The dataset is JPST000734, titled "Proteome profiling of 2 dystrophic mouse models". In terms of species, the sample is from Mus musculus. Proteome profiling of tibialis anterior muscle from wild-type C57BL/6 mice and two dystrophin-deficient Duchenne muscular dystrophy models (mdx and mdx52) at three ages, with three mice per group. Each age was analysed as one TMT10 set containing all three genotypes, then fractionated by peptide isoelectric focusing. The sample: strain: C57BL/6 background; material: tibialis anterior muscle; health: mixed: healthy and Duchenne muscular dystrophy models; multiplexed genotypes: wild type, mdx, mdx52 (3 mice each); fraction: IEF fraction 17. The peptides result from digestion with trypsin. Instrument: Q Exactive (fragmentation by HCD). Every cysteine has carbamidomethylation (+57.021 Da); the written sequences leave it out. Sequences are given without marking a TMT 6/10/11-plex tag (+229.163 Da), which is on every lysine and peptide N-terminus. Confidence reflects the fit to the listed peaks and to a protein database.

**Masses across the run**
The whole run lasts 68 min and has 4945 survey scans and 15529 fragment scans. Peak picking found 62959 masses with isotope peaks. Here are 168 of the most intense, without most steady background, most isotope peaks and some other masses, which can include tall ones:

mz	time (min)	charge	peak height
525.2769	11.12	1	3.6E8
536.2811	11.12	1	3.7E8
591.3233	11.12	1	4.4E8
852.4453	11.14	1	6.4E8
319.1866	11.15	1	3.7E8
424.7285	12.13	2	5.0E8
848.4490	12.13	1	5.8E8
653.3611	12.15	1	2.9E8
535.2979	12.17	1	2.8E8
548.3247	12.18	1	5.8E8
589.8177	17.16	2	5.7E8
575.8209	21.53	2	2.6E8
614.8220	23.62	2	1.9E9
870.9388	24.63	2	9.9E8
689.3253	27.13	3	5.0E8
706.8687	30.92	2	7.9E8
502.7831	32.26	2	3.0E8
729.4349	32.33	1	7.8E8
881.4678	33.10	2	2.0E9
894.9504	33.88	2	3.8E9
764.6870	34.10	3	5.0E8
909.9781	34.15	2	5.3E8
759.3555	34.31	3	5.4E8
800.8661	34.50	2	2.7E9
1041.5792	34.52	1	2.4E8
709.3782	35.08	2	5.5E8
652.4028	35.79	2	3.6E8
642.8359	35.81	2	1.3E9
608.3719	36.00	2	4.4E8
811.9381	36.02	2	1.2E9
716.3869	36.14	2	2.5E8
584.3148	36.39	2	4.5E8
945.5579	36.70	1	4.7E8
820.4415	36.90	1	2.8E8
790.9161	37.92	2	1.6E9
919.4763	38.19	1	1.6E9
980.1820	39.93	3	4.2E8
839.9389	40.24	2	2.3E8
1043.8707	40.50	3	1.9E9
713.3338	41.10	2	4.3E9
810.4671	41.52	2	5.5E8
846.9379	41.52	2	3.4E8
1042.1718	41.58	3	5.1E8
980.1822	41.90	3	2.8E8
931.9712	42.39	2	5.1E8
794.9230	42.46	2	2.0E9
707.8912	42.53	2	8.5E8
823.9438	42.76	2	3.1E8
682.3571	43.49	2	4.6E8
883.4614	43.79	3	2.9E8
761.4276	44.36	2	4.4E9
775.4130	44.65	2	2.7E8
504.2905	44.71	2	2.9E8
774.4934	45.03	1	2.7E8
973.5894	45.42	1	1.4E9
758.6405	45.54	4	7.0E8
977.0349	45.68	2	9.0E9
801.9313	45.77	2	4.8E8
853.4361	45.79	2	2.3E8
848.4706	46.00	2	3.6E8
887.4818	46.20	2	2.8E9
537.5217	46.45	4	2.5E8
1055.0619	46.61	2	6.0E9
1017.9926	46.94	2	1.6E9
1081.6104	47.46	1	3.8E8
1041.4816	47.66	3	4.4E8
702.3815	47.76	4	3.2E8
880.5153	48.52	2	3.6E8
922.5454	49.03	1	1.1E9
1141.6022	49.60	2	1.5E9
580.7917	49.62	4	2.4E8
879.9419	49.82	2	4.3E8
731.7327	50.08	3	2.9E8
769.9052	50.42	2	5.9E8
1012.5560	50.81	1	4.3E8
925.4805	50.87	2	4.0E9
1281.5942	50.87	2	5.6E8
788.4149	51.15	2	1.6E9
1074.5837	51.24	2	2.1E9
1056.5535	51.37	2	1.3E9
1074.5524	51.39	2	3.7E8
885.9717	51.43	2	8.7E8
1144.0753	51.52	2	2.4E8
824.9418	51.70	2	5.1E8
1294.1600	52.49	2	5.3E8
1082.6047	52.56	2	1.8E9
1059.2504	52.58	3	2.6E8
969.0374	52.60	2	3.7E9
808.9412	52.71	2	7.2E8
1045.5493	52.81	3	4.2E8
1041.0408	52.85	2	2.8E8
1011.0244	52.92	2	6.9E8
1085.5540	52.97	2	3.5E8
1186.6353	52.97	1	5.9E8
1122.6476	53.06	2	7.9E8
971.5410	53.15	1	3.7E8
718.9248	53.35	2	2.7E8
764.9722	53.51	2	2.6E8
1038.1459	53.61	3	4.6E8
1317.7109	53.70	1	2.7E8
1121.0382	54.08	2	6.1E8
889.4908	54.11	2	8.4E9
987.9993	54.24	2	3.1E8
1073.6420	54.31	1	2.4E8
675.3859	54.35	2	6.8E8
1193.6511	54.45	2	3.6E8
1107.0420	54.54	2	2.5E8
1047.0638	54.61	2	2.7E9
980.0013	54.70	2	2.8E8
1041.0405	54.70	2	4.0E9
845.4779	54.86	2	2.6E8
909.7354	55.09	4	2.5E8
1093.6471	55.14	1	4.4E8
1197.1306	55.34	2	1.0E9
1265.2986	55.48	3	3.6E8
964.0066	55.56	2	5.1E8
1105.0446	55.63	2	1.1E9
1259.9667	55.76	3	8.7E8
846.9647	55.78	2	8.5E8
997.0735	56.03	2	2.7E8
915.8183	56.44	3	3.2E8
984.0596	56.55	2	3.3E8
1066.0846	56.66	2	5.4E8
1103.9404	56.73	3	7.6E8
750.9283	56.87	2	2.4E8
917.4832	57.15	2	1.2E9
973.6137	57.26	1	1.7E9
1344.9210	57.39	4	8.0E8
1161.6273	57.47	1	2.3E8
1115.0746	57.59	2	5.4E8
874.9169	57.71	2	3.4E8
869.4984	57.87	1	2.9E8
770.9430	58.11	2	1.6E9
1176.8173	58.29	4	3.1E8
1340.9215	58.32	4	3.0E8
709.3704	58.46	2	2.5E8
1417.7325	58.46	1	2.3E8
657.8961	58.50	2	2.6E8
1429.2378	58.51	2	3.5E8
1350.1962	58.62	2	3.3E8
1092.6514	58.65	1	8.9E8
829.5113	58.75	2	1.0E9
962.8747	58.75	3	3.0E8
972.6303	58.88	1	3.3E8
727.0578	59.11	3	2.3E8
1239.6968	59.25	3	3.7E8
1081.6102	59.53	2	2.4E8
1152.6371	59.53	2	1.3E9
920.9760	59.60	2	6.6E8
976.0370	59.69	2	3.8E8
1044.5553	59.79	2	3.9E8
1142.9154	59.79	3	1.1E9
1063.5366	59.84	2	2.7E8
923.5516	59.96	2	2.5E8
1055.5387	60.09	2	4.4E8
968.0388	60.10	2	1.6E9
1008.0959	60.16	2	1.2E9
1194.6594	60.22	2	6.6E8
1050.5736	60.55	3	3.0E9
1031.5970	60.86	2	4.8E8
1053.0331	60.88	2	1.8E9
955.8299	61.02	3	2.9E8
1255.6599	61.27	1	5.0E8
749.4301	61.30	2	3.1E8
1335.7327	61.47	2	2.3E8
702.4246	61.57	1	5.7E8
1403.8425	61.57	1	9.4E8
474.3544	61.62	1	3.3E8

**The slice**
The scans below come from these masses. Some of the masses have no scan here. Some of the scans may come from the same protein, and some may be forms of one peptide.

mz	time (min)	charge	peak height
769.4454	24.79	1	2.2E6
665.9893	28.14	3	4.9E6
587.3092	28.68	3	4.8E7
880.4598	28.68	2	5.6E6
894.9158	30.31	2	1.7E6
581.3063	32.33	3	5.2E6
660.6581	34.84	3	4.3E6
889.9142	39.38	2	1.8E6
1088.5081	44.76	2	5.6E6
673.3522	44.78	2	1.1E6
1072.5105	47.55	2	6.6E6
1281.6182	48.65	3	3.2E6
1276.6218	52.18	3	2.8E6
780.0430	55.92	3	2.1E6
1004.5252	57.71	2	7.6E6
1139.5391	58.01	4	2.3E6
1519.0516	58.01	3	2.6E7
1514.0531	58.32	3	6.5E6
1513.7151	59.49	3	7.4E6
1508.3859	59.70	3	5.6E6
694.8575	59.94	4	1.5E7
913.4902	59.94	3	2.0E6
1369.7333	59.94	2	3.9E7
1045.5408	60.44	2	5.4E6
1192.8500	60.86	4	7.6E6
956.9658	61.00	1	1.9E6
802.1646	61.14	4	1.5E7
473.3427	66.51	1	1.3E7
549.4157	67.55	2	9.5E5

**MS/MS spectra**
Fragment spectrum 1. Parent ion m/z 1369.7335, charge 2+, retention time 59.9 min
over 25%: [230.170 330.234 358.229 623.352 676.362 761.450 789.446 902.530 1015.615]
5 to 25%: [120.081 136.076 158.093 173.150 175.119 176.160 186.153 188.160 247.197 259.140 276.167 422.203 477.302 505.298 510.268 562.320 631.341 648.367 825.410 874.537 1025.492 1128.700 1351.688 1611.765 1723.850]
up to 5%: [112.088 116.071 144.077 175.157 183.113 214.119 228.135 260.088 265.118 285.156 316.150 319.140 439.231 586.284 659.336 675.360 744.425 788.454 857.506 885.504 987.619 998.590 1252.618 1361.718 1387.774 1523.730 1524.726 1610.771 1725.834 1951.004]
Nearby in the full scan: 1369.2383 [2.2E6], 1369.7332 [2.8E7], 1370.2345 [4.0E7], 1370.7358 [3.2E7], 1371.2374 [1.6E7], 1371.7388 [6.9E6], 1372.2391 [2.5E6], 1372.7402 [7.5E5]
Potential peptides:
- QFGNILILSGDVNLAESDLAYTR - 99%
Protein: Spermine synthase (Sms, P97355)
Fragment ions:
mz,ion
112.088,immonium R-17
120.081,immonium F
136.076,immonium Y
158.093,y(1)-17
175.119,y(1)
214.119,internal VN
228.135,internal NI
230.170,cleaved tag
259.140,y(2)-17
260.088,internal SGD
265.118,internal YT
276.167,y(2)
285.156,internal GNI
316.150,internal SDL
319.140,internal FGN
330.234,a(1)
358.229,b(1)
422.203,y(3)-17
439.231,y(3)
477.302,a(2)
505.298,b(2)
510.268,y(4)
562.320,b(3)
623.352,y(5)
648.367,a(4)
659.336,b(4)-17
676.362,b(4)
761.450,a(5)
789.446,b(5)
825.410,y(7)
874.537,a(6)
885.504,b(6)-17
902.530,b(6)
987.619,a(7)
998.590,b(7)-17
1015.615,b(7)
1025.492,y(9)
1128.700,b(8)
1252.618,y(11)
1351.688,y(12)
1387.774,b(11)
1523.730,y(14)
1524.726,y(14) 13C
1610.771,y(15)
1611.765,y(15) 13C
1723.850,y(16)

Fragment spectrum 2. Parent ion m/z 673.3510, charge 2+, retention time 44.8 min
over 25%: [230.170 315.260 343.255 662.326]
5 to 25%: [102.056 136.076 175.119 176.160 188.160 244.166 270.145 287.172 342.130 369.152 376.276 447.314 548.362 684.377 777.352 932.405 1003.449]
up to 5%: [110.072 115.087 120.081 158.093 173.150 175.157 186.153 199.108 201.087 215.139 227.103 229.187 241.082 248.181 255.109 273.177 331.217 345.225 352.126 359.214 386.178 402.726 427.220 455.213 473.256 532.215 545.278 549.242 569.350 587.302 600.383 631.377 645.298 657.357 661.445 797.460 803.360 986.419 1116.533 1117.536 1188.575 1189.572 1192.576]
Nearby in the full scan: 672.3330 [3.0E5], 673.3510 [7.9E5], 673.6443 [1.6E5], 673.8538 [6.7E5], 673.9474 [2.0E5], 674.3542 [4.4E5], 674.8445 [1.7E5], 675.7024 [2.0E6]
Potential peptides:
- LPEDLYND[Dehydrated]R - 90%
Protein: Cytochrome b-c1 complex subunit 7 (Uqcrb, Q9D855)
Fragment ions:
mz,ion
102.056,immonium E
136.076,immonium Y
158.093,y(1)-17
175.119,y(1)
199.108,internal PE-28
227.103,internal PE
230.170,cleaved tag
255.109,y(2)-17
315.260,a(1)
342.130,internal PED
343.255,b(1)
369.152,y(3)-17
386.178,y(3)
455.213,internal PEDL
532.215,y(4)-17
549.242,y(4)
569.350,b(3)
645.298,y(5)-17
662.326,y(5)
684.377,b(4)
777.352,y(6)
797.460,b(5)
986.419,y(8)-17
1003.449,y(8)

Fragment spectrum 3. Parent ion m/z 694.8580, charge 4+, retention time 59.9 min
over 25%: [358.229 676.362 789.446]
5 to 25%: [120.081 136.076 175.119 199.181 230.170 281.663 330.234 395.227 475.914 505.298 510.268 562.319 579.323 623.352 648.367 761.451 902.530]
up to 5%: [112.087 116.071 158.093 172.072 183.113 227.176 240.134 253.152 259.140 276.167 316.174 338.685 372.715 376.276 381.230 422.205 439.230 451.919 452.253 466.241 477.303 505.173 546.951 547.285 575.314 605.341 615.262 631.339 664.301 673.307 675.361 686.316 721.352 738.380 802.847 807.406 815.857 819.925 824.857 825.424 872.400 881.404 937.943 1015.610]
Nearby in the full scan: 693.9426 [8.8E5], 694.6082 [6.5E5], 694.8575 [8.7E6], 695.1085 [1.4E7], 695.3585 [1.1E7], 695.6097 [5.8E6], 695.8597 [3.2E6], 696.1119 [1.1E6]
Relative to scan 1, the neutral mass is about 37.95 Da heavier. Shared peaks include that scan's b(5), b(6), b(7), y(1), y(2), y(3), y(4) and y(5).
Potential peptides:
- QFGNILILSGDVNLAESDLAYTR + a calcium ion in place of two protons (+37.947 Da) (site open) - 90%
Protein: Spermine synthase (Sms, P97355)
Fragment ions:
mz,ion
112.087,immonium R-17
120.081,immonium F
136.076,immonium Y
158.093,y(1)-17
172.072,internal GN
175.119,y(1)
199.181,internal IL-28
227.176,internal IL
230.170,cleaved tag
259.140,y(2)-17
276.167,y(2)
330.234,a(1)
358.229,b(1)
422.205,y(3)-17
439.230,y(3)
477.303,a(2)
505.298,b(2)
510.268,y(4)
562.319,b(3)
605.341,y(5)-18
623.352,y(5)
648.367,a(4)
676.362,b(4)
721.352,y(6)-17
738.380,y(6)
761.451,a(5)
789.446,b(5)
807.406,y(7)-18
815.857,y(15)-18^2
824.857,y(15)^2
872.400,y(16)-18^2
881.404,y(16)^2
902.530,b(6)
937.943,y(17)^2
1015.610,b(7)

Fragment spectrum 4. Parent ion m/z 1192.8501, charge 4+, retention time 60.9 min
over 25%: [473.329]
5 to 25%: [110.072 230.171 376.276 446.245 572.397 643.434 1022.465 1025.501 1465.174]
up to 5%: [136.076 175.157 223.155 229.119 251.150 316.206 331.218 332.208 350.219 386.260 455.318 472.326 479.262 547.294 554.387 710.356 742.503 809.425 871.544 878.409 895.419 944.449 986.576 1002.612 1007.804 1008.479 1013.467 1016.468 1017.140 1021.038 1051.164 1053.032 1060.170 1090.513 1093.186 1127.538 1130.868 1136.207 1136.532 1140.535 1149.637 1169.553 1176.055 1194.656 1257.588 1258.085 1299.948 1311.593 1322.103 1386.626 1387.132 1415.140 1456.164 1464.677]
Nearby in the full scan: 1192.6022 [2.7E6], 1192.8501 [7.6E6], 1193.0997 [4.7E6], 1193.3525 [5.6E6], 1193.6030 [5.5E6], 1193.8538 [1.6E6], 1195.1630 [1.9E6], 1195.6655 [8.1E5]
Potential peptides:
- TDTYVTDNGDGTYRVQYTAYEEGVHLVEVLYDEVAVPK isolated at M+1 - 99%
Protein: Filamin-C (Flnc, Q8VHX6)
Fragment ions:
mz,ion
110.072,immonium H
136.076,immonium Y
223.155,internal HL-28
229.119,internal VE
230.171,cleaved tag
251.150,internal HL
331.218,b(1)
350.219,internal VHL
376.276,y(1)
446.245,b(2)
455.318,y(2)-18
473.329,y(2)
479.262,internal HLVE
547.294,b(3)
554.387,y(3)-18
572.397,y(3)
643.434,y(4)
710.356,b(4)
742.503,y(5)
809.425,b(5)
871.544,y(6)
944.449,b(15)^2
986.576,y(7)
1008.479,b(16)^2
1022.465,b(25)^3
1025.501,b(7)
1060.170,b(26)^3
1093.186,b(27)^3
1136.207,b(28)^3
1136.532,b(28)^3 13C
1140.535,b(18)^2
1149.637,y(8)
1176.055,b(19)^2
1257.588,b(20)^2
1258.085,b(20)^2 13C
1311.593,b(10)
1322.103,b(21)^2
1386.626,b(22)^2
1387.132,b(22)^2 13C
1415.140,b(23)^2
1456.164,b(24)-17^2
1464.677,b(24)^2
1465.174,b(24)^2 13C

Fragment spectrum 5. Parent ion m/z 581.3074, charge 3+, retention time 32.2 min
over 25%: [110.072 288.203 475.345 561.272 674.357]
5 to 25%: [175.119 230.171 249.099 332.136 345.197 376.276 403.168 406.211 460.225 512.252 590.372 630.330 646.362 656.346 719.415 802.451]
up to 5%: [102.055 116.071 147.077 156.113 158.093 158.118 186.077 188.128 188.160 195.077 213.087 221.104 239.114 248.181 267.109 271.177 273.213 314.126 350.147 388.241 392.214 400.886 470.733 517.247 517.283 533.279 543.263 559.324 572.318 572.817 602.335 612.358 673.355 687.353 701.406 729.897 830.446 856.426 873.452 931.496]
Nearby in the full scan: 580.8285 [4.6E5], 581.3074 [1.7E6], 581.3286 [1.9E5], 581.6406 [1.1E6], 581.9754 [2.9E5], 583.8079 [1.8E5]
Potential peptides:
- DDTLHET[Dehydrated]EDVK - 85%
Protein: Cytochrome b-c1 complex subunit 7 (Uqcrb, Q9D855)
Fragment ions:
mz,ion
102.055,immonium E
110.072,immonium H
195.077,internal ET[Dehydrated]-18
213.087,internal ET[Dehydrated]
230.171,cleaved tag
239.114,internal HE-28
249.099,internal HE-18
267.109,internal HE
332.136,internal HET[Dehydrated]-18
345.197,b(1)
350.147,internal HET[Dehydrated]
376.276,y(1)
406.211,b(5)^2
460.225,b(2)
470.733,b(6)^2
475.345,y(2)
512.252,b(7)^2
533.279,a(3)
543.263,b(3)-18
561.272,b(3)
590.372,y(3)
646.362,a(4)
656.346,b(4)-18
674.357,b(4)
701.406,y(4)-18
719.415,y(4)
802.451,y(5)
931.496,y(6)

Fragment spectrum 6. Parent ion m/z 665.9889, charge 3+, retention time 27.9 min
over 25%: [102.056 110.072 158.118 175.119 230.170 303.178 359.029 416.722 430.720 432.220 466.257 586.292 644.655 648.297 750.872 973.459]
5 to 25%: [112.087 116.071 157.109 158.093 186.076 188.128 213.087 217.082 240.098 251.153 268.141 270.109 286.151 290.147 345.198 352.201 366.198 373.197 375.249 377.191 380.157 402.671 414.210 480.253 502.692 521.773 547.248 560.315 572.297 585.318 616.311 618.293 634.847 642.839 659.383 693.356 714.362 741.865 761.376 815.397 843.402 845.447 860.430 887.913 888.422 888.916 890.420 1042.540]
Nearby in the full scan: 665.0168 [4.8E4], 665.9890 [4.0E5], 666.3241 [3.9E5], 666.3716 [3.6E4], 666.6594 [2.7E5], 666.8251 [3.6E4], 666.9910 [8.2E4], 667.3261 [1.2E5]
Potential peptides:
- DRTEEVM[Oxidation]ELTDEQR - 99%
Protein: Ubiquitin carboxyl-terminal hydrolase 47 (Usp47, Q8BY87)
Fragment ions:
mz,ion
102.056,immonium E
112.087,immonium R-17
157.109,y(1)-18
158.093,y(1)-17
175.119,y(1)
217.082,internal TD
230.170,cleaved tag
251.153,b(2)^2
286.151,y(2)-17
303.178,y(2)
345.198,b(1)
366.198,b(4)^2
414.210,y(3)-18
430.720,b(5)^2
432.220,y(3)
480.253,b(6)^2
547.248,y(4)
585.318,b(3)-17
618.293,b(8)^2
644.655,prec-64^3
648.297,y(5)
714.362,b(4)-17
761.376,y(6)
843.402,b(5)-17
860.430,b(5)
890.420,y(7)
973.459,y(8)-64
1042.540,b(7)-64

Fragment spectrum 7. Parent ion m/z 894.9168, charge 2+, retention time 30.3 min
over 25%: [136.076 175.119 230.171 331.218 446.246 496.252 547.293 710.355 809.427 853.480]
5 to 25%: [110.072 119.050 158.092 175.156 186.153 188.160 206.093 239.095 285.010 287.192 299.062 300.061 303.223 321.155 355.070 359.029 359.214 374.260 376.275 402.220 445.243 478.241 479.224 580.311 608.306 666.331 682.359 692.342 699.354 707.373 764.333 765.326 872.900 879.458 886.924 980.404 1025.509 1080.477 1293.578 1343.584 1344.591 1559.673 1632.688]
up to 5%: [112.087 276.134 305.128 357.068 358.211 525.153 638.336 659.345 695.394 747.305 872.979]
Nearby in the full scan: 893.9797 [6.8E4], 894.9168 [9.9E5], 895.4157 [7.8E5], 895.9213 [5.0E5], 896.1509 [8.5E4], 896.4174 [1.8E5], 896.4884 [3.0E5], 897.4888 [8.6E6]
Potential peptides:
- TDTYVTDNGD[Dehydrated]GTYR - 85%
Protein: Filamin-C (Flnc, Q8VHX6)
Fragment ions:
mz,ion
112.087,immonium R-17
136.076,immonium Y
158.092,y(1)-17
175.119,y(1)
230.171,cleaved tag
303.223,a(1)
321.155,y(2)-17
331.218,b(1)
446.246,b(2)
478.241,y(4)-18
479.224,y(4)-17
496.252,y(4)
547.293,b(3)
682.359,a(4)
692.342,b(4)-18
710.355,b(4)
747.305,y(7)-17
764.333,y(7)
809.427,b(5)
980.404,y(9)
1293.578,b(10)
1343.584,y(12)
1344.591,y(12) 13C

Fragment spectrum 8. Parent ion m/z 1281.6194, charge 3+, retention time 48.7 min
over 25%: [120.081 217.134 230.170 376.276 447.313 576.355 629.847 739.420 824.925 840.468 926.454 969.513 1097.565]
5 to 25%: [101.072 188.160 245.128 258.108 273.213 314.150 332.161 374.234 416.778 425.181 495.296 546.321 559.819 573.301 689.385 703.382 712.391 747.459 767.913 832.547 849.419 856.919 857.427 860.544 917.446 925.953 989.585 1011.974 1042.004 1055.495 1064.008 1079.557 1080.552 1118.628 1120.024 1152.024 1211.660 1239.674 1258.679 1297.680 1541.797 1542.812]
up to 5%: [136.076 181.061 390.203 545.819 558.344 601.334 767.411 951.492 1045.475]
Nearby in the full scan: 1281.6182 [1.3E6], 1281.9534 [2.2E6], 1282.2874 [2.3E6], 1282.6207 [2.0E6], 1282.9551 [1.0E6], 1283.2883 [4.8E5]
Potential peptides:
- CKLEEM[Oxidation]GFQDSDGDSQPFSLQETYEAK - 99%
Protein: Septin-8 (Septin8, Q8CHH9)
Fragment ions:
mz,ion
101.072,immonium Q
120.081,immonium F
136.076,immonium Y
217.134,internal PF-28
230.170,cleaved tag
245.128,internal PF
258.108,internal QE
314.150,internal PFS-18
332.161,internal PFS
374.234,b(2)^2
376.276,y(1)
390.203,b(1)
447.313,y(2)
495.296,b(4)^2
558.344,y(3)-18
559.819,b(5)^2
573.301,internal PFSLQ
576.355,y(3)
739.420,y(4)
747.459,b(2)
832.547,a(3)
840.468,y(5)
856.919,b(10)^2
857.427,b(10)^2 13C
860.544,b(3)
951.492,y(6)-18
969.513,y(6)
989.585,b(4)
1079.557,y(7)-18
1080.552,y(7)-17
1097.565,y(7)
1118.628,b(5)
1297.680,y(9)
1541.797,y(11)
1542.812,y(11) 13C

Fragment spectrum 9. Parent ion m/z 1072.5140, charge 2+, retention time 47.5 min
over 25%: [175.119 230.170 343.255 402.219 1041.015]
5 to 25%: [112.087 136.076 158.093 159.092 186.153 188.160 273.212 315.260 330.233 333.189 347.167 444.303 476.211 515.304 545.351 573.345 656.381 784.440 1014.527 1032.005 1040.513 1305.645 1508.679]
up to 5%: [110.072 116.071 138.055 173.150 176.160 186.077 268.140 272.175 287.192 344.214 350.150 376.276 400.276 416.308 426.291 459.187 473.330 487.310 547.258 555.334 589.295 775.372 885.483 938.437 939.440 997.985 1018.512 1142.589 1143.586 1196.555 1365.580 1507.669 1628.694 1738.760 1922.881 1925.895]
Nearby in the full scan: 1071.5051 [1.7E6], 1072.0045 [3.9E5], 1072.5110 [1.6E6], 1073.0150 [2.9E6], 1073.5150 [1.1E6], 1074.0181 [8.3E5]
Potential peptides:
- LTEM[Oxidation]QTEQYWIEGDR - 99%
Protein: AFG1-like ATPase (Afg1l, Q3V384)
Fragment ions:
mz,ion
112.087,immonium R-17
136.076,immonium Y
158.093,y(1)-17
159.092,immonium W
175.119,y(1)
230.170,cleaved tag
315.260,a(1)
343.255,b(1)
347.167,y(3)
416.308,a(2)
426.291,b(2)-18
444.303,b(2)
459.187,y(4)-17
476.211,y(4)
545.351,a(3)
555.334,b(3)-18
573.345,b(3)
589.295,y(5)
656.381,b(4)-64
775.372,y(6)
784.440,b(5)-64
885.483,b(6)-64
938.437,y(7)
939.440,y(7) 13C
1014.527,b(7)-64
1040.513,prec-64^2
1142.589,b(8)-64
1143.586,b(8)-64 13C
1305.645,b(9)-64

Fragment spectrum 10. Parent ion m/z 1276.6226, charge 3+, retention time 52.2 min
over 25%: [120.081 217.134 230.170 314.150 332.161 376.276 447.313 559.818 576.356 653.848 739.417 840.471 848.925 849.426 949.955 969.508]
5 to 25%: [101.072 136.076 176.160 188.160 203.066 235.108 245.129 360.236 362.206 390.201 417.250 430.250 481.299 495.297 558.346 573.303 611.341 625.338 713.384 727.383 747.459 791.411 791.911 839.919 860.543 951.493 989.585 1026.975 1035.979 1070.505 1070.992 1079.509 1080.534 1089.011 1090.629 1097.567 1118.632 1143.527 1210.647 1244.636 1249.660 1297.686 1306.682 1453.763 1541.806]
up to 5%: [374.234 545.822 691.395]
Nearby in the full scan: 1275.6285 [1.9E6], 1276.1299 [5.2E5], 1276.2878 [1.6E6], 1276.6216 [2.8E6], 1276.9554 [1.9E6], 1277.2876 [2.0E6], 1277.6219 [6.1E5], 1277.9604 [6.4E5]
Potential peptides:
- CKLEEMGFQDSDGDSQPFSLQETYEAK isolated at M+1 - 99%
Protein: Septin-8 (Septin8, Q8CHH9)
Fragment ions:
mz,ion
101.072,immonium Q
120.081,immonium F
136.076,immonium Y
203.066,internal DS
217.134,internal PF-28
230.170,cleaved tag
235.108,internal FS
245.129,internal PF
314.150,internal PFS-18
332.161,internal PFS
362.206,a(1)
374.234,b(2)^2
376.276,y(1)
390.201,b(1)
447.313,y(2)
495.297,b(4)^2
558.346,y(3)-18
559.818,b(5)^2
573.303,internal PFSLQ
576.356,y(3)
625.338,b(6)^2
653.848,b(7)^2
727.383,b(8)^2
739.417,y(4)
747.459,b(2)
791.411,b(9)^2
791.911,b(9)^2 13C
839.919,b(10)-18^2
840.471,y(5)
848.925,b(10)^2
849.426,b(10)^2 13C
860.543,b(3)
949.955,b(12)^2
951.493,y(6)-18
969.508,y(6)
989.585,b(4)
1026.975,b(14)-18^2
1035.979,b(14)^2
1080.534,y(7)-17
1090.629,a(5)
1097.567,y(7)
1118.632,b(5)
1143.527,b(16)^2
1210.647,y(8)
1249.660,b(6)
1297.686,y(9)
1306.682,b(7)
1453.763,b(8)
1541.806,y(11)

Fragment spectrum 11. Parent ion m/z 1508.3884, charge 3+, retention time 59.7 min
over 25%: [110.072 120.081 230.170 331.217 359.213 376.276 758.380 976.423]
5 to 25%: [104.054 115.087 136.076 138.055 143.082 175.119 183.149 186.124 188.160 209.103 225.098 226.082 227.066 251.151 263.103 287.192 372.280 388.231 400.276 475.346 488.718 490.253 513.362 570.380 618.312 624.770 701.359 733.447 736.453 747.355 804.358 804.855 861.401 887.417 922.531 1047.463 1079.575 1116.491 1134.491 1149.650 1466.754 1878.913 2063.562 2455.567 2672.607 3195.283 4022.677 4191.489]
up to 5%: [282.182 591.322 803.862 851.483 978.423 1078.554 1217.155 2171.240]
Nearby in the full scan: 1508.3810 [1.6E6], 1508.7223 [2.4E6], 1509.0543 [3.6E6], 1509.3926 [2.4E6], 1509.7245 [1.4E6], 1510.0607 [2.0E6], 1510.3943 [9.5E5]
Potential peptides:
- EMQENDASMQNVVFDYLHATAFQGTPLAQAVEGPSENVR - 90%
Protein: Cytochrome b-c1 complex subunit 1, mitochondrial (Uqcrc1, Q9CZ13)
Fragment ions:
mz,ion
104.054,immonium M
110.072,immonium H
120.081,immonium F
136.076,immonium Y
175.119,y(1)
209.103,internal HA
230.170,cleaved tag
251.151,internal LH
263.103,internal FD
282.182,internal PLA
331.217,a(1)
359.213,b(1)
388.231,y(3)
490.253,b(2)
618.312,b(3)
701.359,y(6)
747.355,b(4)
758.380,y(7)
861.401,b(5)
887.417,y(8)
976.423,b(6)
1047.463,b(7)
1116.491,b(8)-18
1134.491,b(8)
1466.754,y(14)

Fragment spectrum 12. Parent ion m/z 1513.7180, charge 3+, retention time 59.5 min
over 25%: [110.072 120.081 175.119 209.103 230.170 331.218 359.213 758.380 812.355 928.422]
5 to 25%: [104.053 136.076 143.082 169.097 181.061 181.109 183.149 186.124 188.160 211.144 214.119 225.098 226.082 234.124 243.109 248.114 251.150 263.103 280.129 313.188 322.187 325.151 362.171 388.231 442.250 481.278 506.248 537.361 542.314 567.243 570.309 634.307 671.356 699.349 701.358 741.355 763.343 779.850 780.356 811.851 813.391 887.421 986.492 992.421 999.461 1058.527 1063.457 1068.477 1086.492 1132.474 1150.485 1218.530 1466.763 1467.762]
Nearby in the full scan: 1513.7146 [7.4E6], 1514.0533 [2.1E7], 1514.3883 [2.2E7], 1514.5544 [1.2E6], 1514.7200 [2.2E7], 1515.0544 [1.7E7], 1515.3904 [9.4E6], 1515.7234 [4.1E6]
Relative to scan 11, this peptide measures about 15.99 Da heavier. Shared peaks include scan 11's b(1), y(1), y(3), y(6), y(7), y(8) and y(14). Moved by the same mass: that scan's b(2) to 506.248, b(3) to 634.307, b(4) to 763.343, b(6) to 992.421, b(7) to 1063.457.
Potential peptides:
- EM[Oxidation]QENDASMQNVVFDYLHATAFQGTPLAQAVEGPSENVR - 90%
Protein: Cytochrome b-c1 complex subunit 1, mitochondrial (Uqcrc1, Q9CZ13)
Fragment ions:
mz,ion
104.053,immonium M
110.072,immonium H
120.081,immonium F
136.076,immonium Y
175.119,y(1)
181.109,internal HA-28
183.149,internal PL-28
186.124,internal NV-28
209.103,internal HA
211.144,internal PL
214.119,internal NV
230.170,cleaved tag
243.109,internal QN
251.150,internal LH
263.103,internal FD
313.188,internal NVV
322.187,internal LHA
331.218,a(1)
359.213,b(1)
362.171,internal VFD
388.231,y(3)
442.250,b(2)-64
481.278,internal PLAQA
506.248,b(2)
570.309,b(3)-64
634.307,b(3)
699.349,b(4)-64
701.358,y(6)
741.355,y(7)-17
758.380,y(7)
763.343,b(4)
813.391,b(5)-64
887.421,y(8)
928.422,b(6)-64
986.492,y(9)
992.421,b(6)
999.461,b(7)-64
1063.457,b(7)
1086.492,b(8)-64
1132.474,b(8)-18
1150.485,b(8)
1466.763,y(14)
1467.762,y(14) 13C

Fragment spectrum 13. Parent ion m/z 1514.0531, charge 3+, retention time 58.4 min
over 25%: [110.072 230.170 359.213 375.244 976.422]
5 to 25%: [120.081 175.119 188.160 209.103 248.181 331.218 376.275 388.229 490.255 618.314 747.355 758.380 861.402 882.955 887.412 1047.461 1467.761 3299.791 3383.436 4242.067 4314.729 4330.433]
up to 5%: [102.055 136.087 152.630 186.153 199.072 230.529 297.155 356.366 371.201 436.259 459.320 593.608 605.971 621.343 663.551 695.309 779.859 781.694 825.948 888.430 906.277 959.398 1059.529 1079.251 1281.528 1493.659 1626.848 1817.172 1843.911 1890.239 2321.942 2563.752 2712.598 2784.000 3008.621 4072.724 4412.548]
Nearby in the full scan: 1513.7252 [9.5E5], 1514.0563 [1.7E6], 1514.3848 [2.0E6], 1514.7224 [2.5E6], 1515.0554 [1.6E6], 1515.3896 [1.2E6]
Potential peptides:
- EMQENDASM[Oxidation]QNVVFDYLHATAFQGTPLAQAVEGPSENVR isolated at M+1 - 75%
- EMQENDASM[Oxidation]QNVVFDYLHATAFQGTPLAQ[Deamidated]AVEGPSENVR - 10%
Protein: Cytochrome b-c1 complex subunit 1, mitochondrial (Uqcrc1, Q9CZ13)
Fragment ions (best match):
mz,ion
102.055,immonium E
110.072,immonium H
120.081,immonium F
175.119,y(1)
230.170,cleaved tag
331.218,a(1)
359.213,b(1)
371.201,y(3)-17
388.229,y(3)
490.255,b(2)
618.314,b(3)
747.355,b(4)
758.380,y(7)
861.402,b(5)
887.412,y(8)
959.398,b(6)-17
976.422,b(6)
1047.461,b(7)
1281.528,b(9)

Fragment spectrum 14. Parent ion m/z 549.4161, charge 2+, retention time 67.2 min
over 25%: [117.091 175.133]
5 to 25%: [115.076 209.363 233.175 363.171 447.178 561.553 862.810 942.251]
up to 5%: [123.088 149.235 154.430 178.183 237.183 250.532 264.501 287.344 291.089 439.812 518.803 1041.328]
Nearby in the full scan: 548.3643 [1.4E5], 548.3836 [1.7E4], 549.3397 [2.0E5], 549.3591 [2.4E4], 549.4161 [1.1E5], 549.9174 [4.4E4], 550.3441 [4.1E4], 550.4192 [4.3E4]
Potential peptides: no peptide assigned

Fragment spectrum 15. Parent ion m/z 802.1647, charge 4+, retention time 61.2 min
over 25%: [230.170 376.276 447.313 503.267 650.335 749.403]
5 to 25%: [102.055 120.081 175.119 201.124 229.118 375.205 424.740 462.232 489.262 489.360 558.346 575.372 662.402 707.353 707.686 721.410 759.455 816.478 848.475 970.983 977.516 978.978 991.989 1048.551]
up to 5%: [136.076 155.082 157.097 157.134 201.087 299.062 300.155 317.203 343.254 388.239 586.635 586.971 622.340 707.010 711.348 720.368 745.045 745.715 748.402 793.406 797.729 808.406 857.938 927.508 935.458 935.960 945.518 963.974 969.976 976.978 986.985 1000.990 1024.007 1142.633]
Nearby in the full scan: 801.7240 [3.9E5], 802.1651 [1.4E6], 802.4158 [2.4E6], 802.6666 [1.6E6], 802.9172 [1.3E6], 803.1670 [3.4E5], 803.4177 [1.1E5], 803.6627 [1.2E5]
Potential peptides:
- SADFVVEAIGTEVGTLGFSIEGPSQAK with a calcium ion in place of two protons (+37.947 Da) (unlocalised) - 90%
Protein: Filamin-C (Flnc, Q8VHX6)
Fragment ions:
mz,ion
102.055,immonium E
120.081,immonium F
155.082,internal GP
157.097,internal VG
201.087,internal EA
201.124,internal SI
229.118,internal VE
230.170,cleaved tag
300.155,internal VEA
317.203,b(1)
376.276,y(1)
388.239,b(2)
447.313,y(2)
503.267,b(3)
558.346,y(3)-17
575.372,y(3)
622.340,a(4)
650.335,b(4)
662.402,y(4)
721.410,a(5)
749.403,b(5)
759.455,y(5)
816.478,y(6)
848.475,b(6)
935.458,y(16)-17^2
935.960,y(16)-17^2 13C
977.516,b(7)
1048.551,b(8)

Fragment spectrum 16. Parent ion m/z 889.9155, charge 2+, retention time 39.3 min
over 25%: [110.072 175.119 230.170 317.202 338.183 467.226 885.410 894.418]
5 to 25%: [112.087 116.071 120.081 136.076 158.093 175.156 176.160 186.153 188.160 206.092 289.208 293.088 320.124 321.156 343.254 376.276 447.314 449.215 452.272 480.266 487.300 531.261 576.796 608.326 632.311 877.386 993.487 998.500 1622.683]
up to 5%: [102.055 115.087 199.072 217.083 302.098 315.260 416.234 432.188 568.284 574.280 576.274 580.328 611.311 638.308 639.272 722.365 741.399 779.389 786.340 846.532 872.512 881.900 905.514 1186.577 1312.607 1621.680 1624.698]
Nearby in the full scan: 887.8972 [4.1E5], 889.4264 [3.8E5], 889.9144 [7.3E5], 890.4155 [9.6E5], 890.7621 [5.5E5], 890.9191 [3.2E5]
Potential peptides:
- SYQNGDVFGDEYR - 99%
Protein: Uncharacterized protein C1orf21 homolog (Q8K207)
Fragment ions:
mz,ion
102.055,immonium E
112.087,immonium R-17
120.081,immonium F
136.076,immonium Y
158.093,y(1)-17
175.119,y(1)
230.170,cleaved tag
289.208,a(1)
302.098,internal GDE
317.202,b(1)
320.124,internal FGD
321.156,y(2)-17
338.183,y(2)
449.215,y(3)-18
452.272,a(2)
467.226,y(3)
480.266,b(2)
580.328,a(3)
608.326,b(3)
639.272,y(5)
722.365,b(4)
779.389,b(5)
786.340,y(6)
877.386,b(6)-17
885.410,y(7)
894.418,b(6)
993.487,b(7)
1312.607,b(10)

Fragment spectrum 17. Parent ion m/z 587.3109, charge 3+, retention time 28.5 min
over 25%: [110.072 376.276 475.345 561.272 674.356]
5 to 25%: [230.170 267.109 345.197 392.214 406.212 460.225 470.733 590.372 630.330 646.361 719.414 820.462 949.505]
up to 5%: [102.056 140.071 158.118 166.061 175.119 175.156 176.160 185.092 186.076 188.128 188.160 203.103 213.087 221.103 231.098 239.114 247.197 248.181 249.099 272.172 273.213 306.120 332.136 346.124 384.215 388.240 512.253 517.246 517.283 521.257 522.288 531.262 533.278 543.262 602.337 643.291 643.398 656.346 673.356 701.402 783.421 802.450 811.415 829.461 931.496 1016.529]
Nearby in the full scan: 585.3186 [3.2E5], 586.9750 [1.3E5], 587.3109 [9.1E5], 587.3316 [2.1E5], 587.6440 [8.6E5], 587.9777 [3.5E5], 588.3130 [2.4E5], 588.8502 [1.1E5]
Relative to scan 5, the neutral mass is about 18.01 Da heavier. Recurring here: that scan's b(3), b(4), b(5)^2, b(6)^2, y(1), y(2), y(3) and y(4). Moved by the same mass, divided by the ion's charge: scan 5's b(7)^2 to 521.257, y(5) to 820.462, y(6) to 949.505.
Potential peptides:
- DDTLHETEDVK - 99%
Protein: Cytochrome b-c1 complex subunit 7 (Uqcrb, Q9D855)
Fragment ions:
mz,ion
102.056,immonium E
110.072,immonium H
203.103,internal ET-28
213.087,internal ET-18
230.170,cleaved tag
231.098,internal ET
239.114,internal HE-28
249.099,internal HE-18
267.109,internal HE
345.197,b(1)
346.124,internal TED
376.276,y(1)
406.212,b(5)^2
460.225,b(2)
470.733,b(6)^2
475.345,y(2)
512.253,b(7)-18^2
521.257,b(7)^2
533.278,a(3)
543.262,b(3)-18
561.272,b(3)
590.372,y(3)
643.291,b(9)^2
646.361,a(4)
656.346,b(4)-18
674.356,b(4)
701.402,y(4)-18
719.414,y(4)
783.421,a(5)
802.450,y(5)-18
811.415,b(5)
820.462,y(5)
931.496,y(6)-18
949.505,y(6)

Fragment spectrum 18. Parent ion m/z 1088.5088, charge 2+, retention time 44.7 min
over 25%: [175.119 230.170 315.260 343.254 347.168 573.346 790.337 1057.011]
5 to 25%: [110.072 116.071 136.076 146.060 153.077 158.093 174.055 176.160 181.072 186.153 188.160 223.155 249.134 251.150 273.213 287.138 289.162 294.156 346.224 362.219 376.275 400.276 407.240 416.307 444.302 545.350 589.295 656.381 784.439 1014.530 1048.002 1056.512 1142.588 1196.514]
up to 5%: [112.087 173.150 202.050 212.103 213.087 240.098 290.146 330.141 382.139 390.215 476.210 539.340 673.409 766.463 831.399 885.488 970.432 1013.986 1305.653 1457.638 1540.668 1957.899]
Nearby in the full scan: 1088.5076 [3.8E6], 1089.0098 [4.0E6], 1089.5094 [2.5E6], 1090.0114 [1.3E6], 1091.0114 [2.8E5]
Relative to scan 9, this peptide measures about 31.99 Da heavier. The peaks in common include that scan's b(1), b(2), b(3), y(1), y(3), y(4) and y(5). Moved by the same mass: that scan's y(7) to 970.432.
Potential peptides:
- LTEM[Oxidation]QTEQYW[Dioxidation]IEGDR - 90%
Protein: AFG1-like ATPase (Afg1l, Q3V384)
Fragment ions:
mz,ion
112.087,immonium R-17
136.076,immonium Y
158.093,y(1)-17
175.119,y(1)
230.170,cleaved tag
290.146,y(2)
315.260,a(1)
330.141,y(3)-17
343.254,b(1)
347.168,y(3)
416.307,a(2)
444.302,b(2)
476.210,y(4)
545.350,a(3)
573.346,b(3)
589.295,y(5)
656.381,b(4)-64
784.439,b(5)-64
790.337,y(6)-17
885.488,b(6)-64
970.432,y(7)
1014.530,b(7)-64
1056.512,prec-64^2
1057.011,prec-64^2 13C
1142.588,b(8)-64
1305.653,b(9)-64

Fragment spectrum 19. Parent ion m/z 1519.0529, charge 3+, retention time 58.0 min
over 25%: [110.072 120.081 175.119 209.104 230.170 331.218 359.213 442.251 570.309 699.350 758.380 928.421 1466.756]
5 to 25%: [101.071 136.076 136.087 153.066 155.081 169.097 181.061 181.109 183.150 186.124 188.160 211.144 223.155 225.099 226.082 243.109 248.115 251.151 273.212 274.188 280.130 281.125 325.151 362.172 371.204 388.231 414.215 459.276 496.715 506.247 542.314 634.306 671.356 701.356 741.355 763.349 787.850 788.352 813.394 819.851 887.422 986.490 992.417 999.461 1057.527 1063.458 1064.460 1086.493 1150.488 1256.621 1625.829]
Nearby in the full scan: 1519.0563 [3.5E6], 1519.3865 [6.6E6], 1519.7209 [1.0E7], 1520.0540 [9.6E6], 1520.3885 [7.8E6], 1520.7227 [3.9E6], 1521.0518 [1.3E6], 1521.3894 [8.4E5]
Against scan 12, the neutral mass is about 16.00 Da heavier. Recurring here: that scan's b(8), y(1), y(3), y(6), y(7), y(8), y(9) and y(14).
Potential peptides:
- EM[Oxidation]QENDASM[Oxidation]QNVVFDYLHATAFQGTPLAQAVEGPSENVR - 90%
Protein: Cytochrome b-c1 complex subunit 1, mitochondrial (Uqcrc1, Q9CZ13)
Fragment ions:
mz,ion
101.071,immonium Q
110.072,immonium H
120.081,immonium F
136.076,immonium Y
155.081,internal GP
175.119,y(1)
181.109,internal HA-28
183.150,internal PL-28
209.104,internal HA
211.144,internal PL
223.155,internal LH-28
230.170,cleaved tag
243.109,internal QN
251.151,internal LH
274.188,y(2)
331.218,a(1)
359.213,b(1)
362.172,internal VFD
371.204,y(3)-17
388.231,y(3)
414.215,internal YLH
442.251,b(2)-64
506.247,b(2)
570.309,b(3)-64
634.306,b(3)
699.350,b(4)-64
701.356,y(6)
741.355,y(7)-17
758.380,y(7)
763.349,b(4)
813.394,b(5)-64
887.422,y(8)
928.421,b(6)-64
986.490,y(9)
992.417,b(6)
999.461,b(7)-64
1057.527,y(10)
1063.458,b(7)
1086.493,b(8)-64
1150.488,b(8)
1256.621,y(12)
1466.756,y(14)

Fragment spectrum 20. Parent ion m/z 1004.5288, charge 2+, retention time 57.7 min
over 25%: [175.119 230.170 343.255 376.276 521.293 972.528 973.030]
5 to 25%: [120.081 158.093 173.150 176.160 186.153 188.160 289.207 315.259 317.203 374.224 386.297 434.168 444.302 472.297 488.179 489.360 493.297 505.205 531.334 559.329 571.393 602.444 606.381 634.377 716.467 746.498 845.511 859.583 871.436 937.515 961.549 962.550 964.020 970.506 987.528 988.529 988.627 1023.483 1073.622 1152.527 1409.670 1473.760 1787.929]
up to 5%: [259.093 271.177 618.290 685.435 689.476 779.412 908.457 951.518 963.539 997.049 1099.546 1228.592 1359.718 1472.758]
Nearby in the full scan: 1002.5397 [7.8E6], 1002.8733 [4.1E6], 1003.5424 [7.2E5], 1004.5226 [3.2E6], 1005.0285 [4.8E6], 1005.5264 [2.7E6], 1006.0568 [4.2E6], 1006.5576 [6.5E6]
Potential peptides:
- LESM[Oxidation]NDVEELTTLLR - 99%
Protein: Smoothelin (Smtn, Q921U8)
Fragment ions:
mz,ion
158.093,y(1)-17
175.119,y(1)
230.170,cleaved tag
271.177,y(2)-17
315.259,a(1)
343.255,b(1)
444.302,a(2)
472.297,b(2)
531.334,a(3)
559.329,b(3)
716.467,y(6)
845.511,y(7)
871.436,b(6)-64
970.506,b(7)-64
972.528,prec-64^2
973.030,prec-64^2 13C
1073.622,y(9)
1099.546,b(8)-64
1228.592,b(9)-64
1472.758,y(13)-64
1473.760,y(13)-64 13C

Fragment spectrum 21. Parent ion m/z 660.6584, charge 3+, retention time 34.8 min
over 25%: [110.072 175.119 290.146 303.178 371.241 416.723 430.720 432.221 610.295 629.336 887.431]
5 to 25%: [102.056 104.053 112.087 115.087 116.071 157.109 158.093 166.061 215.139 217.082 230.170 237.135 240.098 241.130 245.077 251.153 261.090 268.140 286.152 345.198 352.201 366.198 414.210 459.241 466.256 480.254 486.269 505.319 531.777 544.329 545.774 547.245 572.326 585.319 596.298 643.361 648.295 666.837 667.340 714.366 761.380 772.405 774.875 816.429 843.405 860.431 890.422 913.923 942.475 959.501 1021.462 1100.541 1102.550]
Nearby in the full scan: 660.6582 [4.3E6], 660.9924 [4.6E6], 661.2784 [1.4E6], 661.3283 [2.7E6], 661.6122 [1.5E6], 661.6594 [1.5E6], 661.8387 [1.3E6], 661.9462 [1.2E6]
Compared with scan 6, the neutral mass is about 15.99 Da lighter. Recurring here: that scan's b(6)^2, y(1), y(2), y(3), y(4), y(5), y(6) and y(7). Shifted by that mass, divided by the ion's charge: scan 6's b(8)^2 to 610.295.
Potential peptides:
- DRTEEVMELTDEQR - 99%
Protein: Ubiquitin carboxyl-terminal hydrolase 47 (Usp47, Q8BY87)
Fragment ions:
mz,ion
102.056,immonium E
104.053,immonium M
112.087,immonium R-17
157.109,y(1)-18
158.093,y(1)-17
175.119,y(1)
215.139,internal LT
217.082,internal TD
230.170,cleaved tag
245.077,internal DE
251.153,b(2)^2
261.090,internal ME
286.152,y(2)-17
303.178,y(2)
345.198,b(1)
366.198,b(4)^2
414.210,y(3)-18
430.720,b(5)^2
432.221,y(3)
480.254,b(6)^2
545.774,b(7)^2
547.245,y(4)
585.319,b(3)-17
610.295,b(8)^2
648.295,y(5)
666.837,b(9)^2
667.340,b(9)^2 13C
714.366,b(4)-17
761.380,y(6)
774.875,b(11)^2
843.405,b(5)-17
860.431,b(5)
890.422,y(7)
942.475,b(6)-17
959.501,b(6)
1021.462,y(8)

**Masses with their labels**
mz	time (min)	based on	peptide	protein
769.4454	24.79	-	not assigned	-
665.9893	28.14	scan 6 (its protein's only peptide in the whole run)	DRTEEVM[Oxidation]ELTDEQR	Usp47 (rests on one peptide)
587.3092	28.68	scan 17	DDTLHETEDVK	Uqcrb
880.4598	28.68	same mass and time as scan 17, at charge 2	DDTLHETEDVK	Uqcrb
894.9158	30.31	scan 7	TDTYVTDNGD[Dehydrated]GTYR	Flnc
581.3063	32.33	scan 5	DDTLHET[Dehydrated]EDVK	Uqcrb
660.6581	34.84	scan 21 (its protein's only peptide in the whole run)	DRTEEVMELTDEQR	Usp47 (rests on one peptide)
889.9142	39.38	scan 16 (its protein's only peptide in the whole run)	SYQNGDVFGDEYR	Uncharacterized protein C1orf21 homolog (Q8K207) (rests on one peptide)
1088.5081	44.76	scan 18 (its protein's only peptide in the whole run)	LTEM[Oxidation]QTEQYW[Dioxidation]IEGDR	Afg1l (rests on one peptide)
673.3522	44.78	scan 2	LPEDLYND[Dehydrated]R	Uqcrb
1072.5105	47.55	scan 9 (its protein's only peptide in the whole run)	LTEM[Oxidation]QTEQYWIEGDR	Afg1l (rests on one peptide)
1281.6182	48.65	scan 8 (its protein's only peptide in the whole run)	CKLEEM[Oxidation]GFQDSDGDSQPFSLQETYEAK	Septin8 (rests on one peptide)
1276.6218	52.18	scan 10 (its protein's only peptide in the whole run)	CKLEEMGFQDSDGDSQPFSLQETYEAK isolated at M+1	Septin8 (rests on one peptide)
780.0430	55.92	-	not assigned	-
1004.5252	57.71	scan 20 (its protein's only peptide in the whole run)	LESM[Oxidation]NDVEELTTLLR	Smtn (rests on one peptide)
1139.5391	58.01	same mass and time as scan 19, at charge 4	EM[Oxidation]QENDASM[Oxidation]QNVVFDYLHATAFQGTPLAQAVEGPSENVR	Uqcrc1
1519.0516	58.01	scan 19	EM[Oxidation]QENDASM[Oxidation]QNVVFDYLHATAFQGTPLAQAVEGPSENVR	Uqcrc1
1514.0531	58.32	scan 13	EMQENDASM[Oxidation]QNVVFDYLHATAFQGTPLAQAVEGPSENVR isolated at M+1 (uncertain)	Uqcrc1
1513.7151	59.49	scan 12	EM[Oxidation]QENDASMQNVVFDYLHATAFQGTPLAQAVEGPSENVR	Uqcrc1
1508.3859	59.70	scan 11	EMQENDASMQNVVFDYLHATAFQGTPLAQAVEGPSENVR	Uqcrc1
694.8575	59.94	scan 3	QFGNILILSGDVNLAESDLAYTR and a calcium ion in place of two protons (+37.947 Da), position not fixed by the fragments	Sms
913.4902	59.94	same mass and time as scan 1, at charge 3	QFGNILILSGDVNLAESDLAYTR	Sms
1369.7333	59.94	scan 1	QFGNILILSGDVNLAESDLAYTR	Sms
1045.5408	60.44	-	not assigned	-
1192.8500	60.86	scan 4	TDTYVTDNGDGTYRVQYTAYEEGVHLVEVLYDEVAVPK isolated at M+1	Flnc
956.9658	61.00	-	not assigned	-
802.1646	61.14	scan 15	SADFVVEAIGTEVGTLGFSIEGPSQAK and a calcium ion in place of two protons (+37.947 Da), position not fixed by the fragments	Flnc
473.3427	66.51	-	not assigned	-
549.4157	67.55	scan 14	not assigned	-

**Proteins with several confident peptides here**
- Scans 2, 5 and 17: 2 peptides of Cytochrome b-c1 complex subunit 7 (Uqcrb, Q9D855). These scans cover residues 35-45 and 51-59 of its 111 residues.
- Scans 4, 7 and 15: 3 peptides of Filamin-C (Flnc, Q8VHX6). These scans cover residues 590-616 and 1301-1338 of its 2726 residues.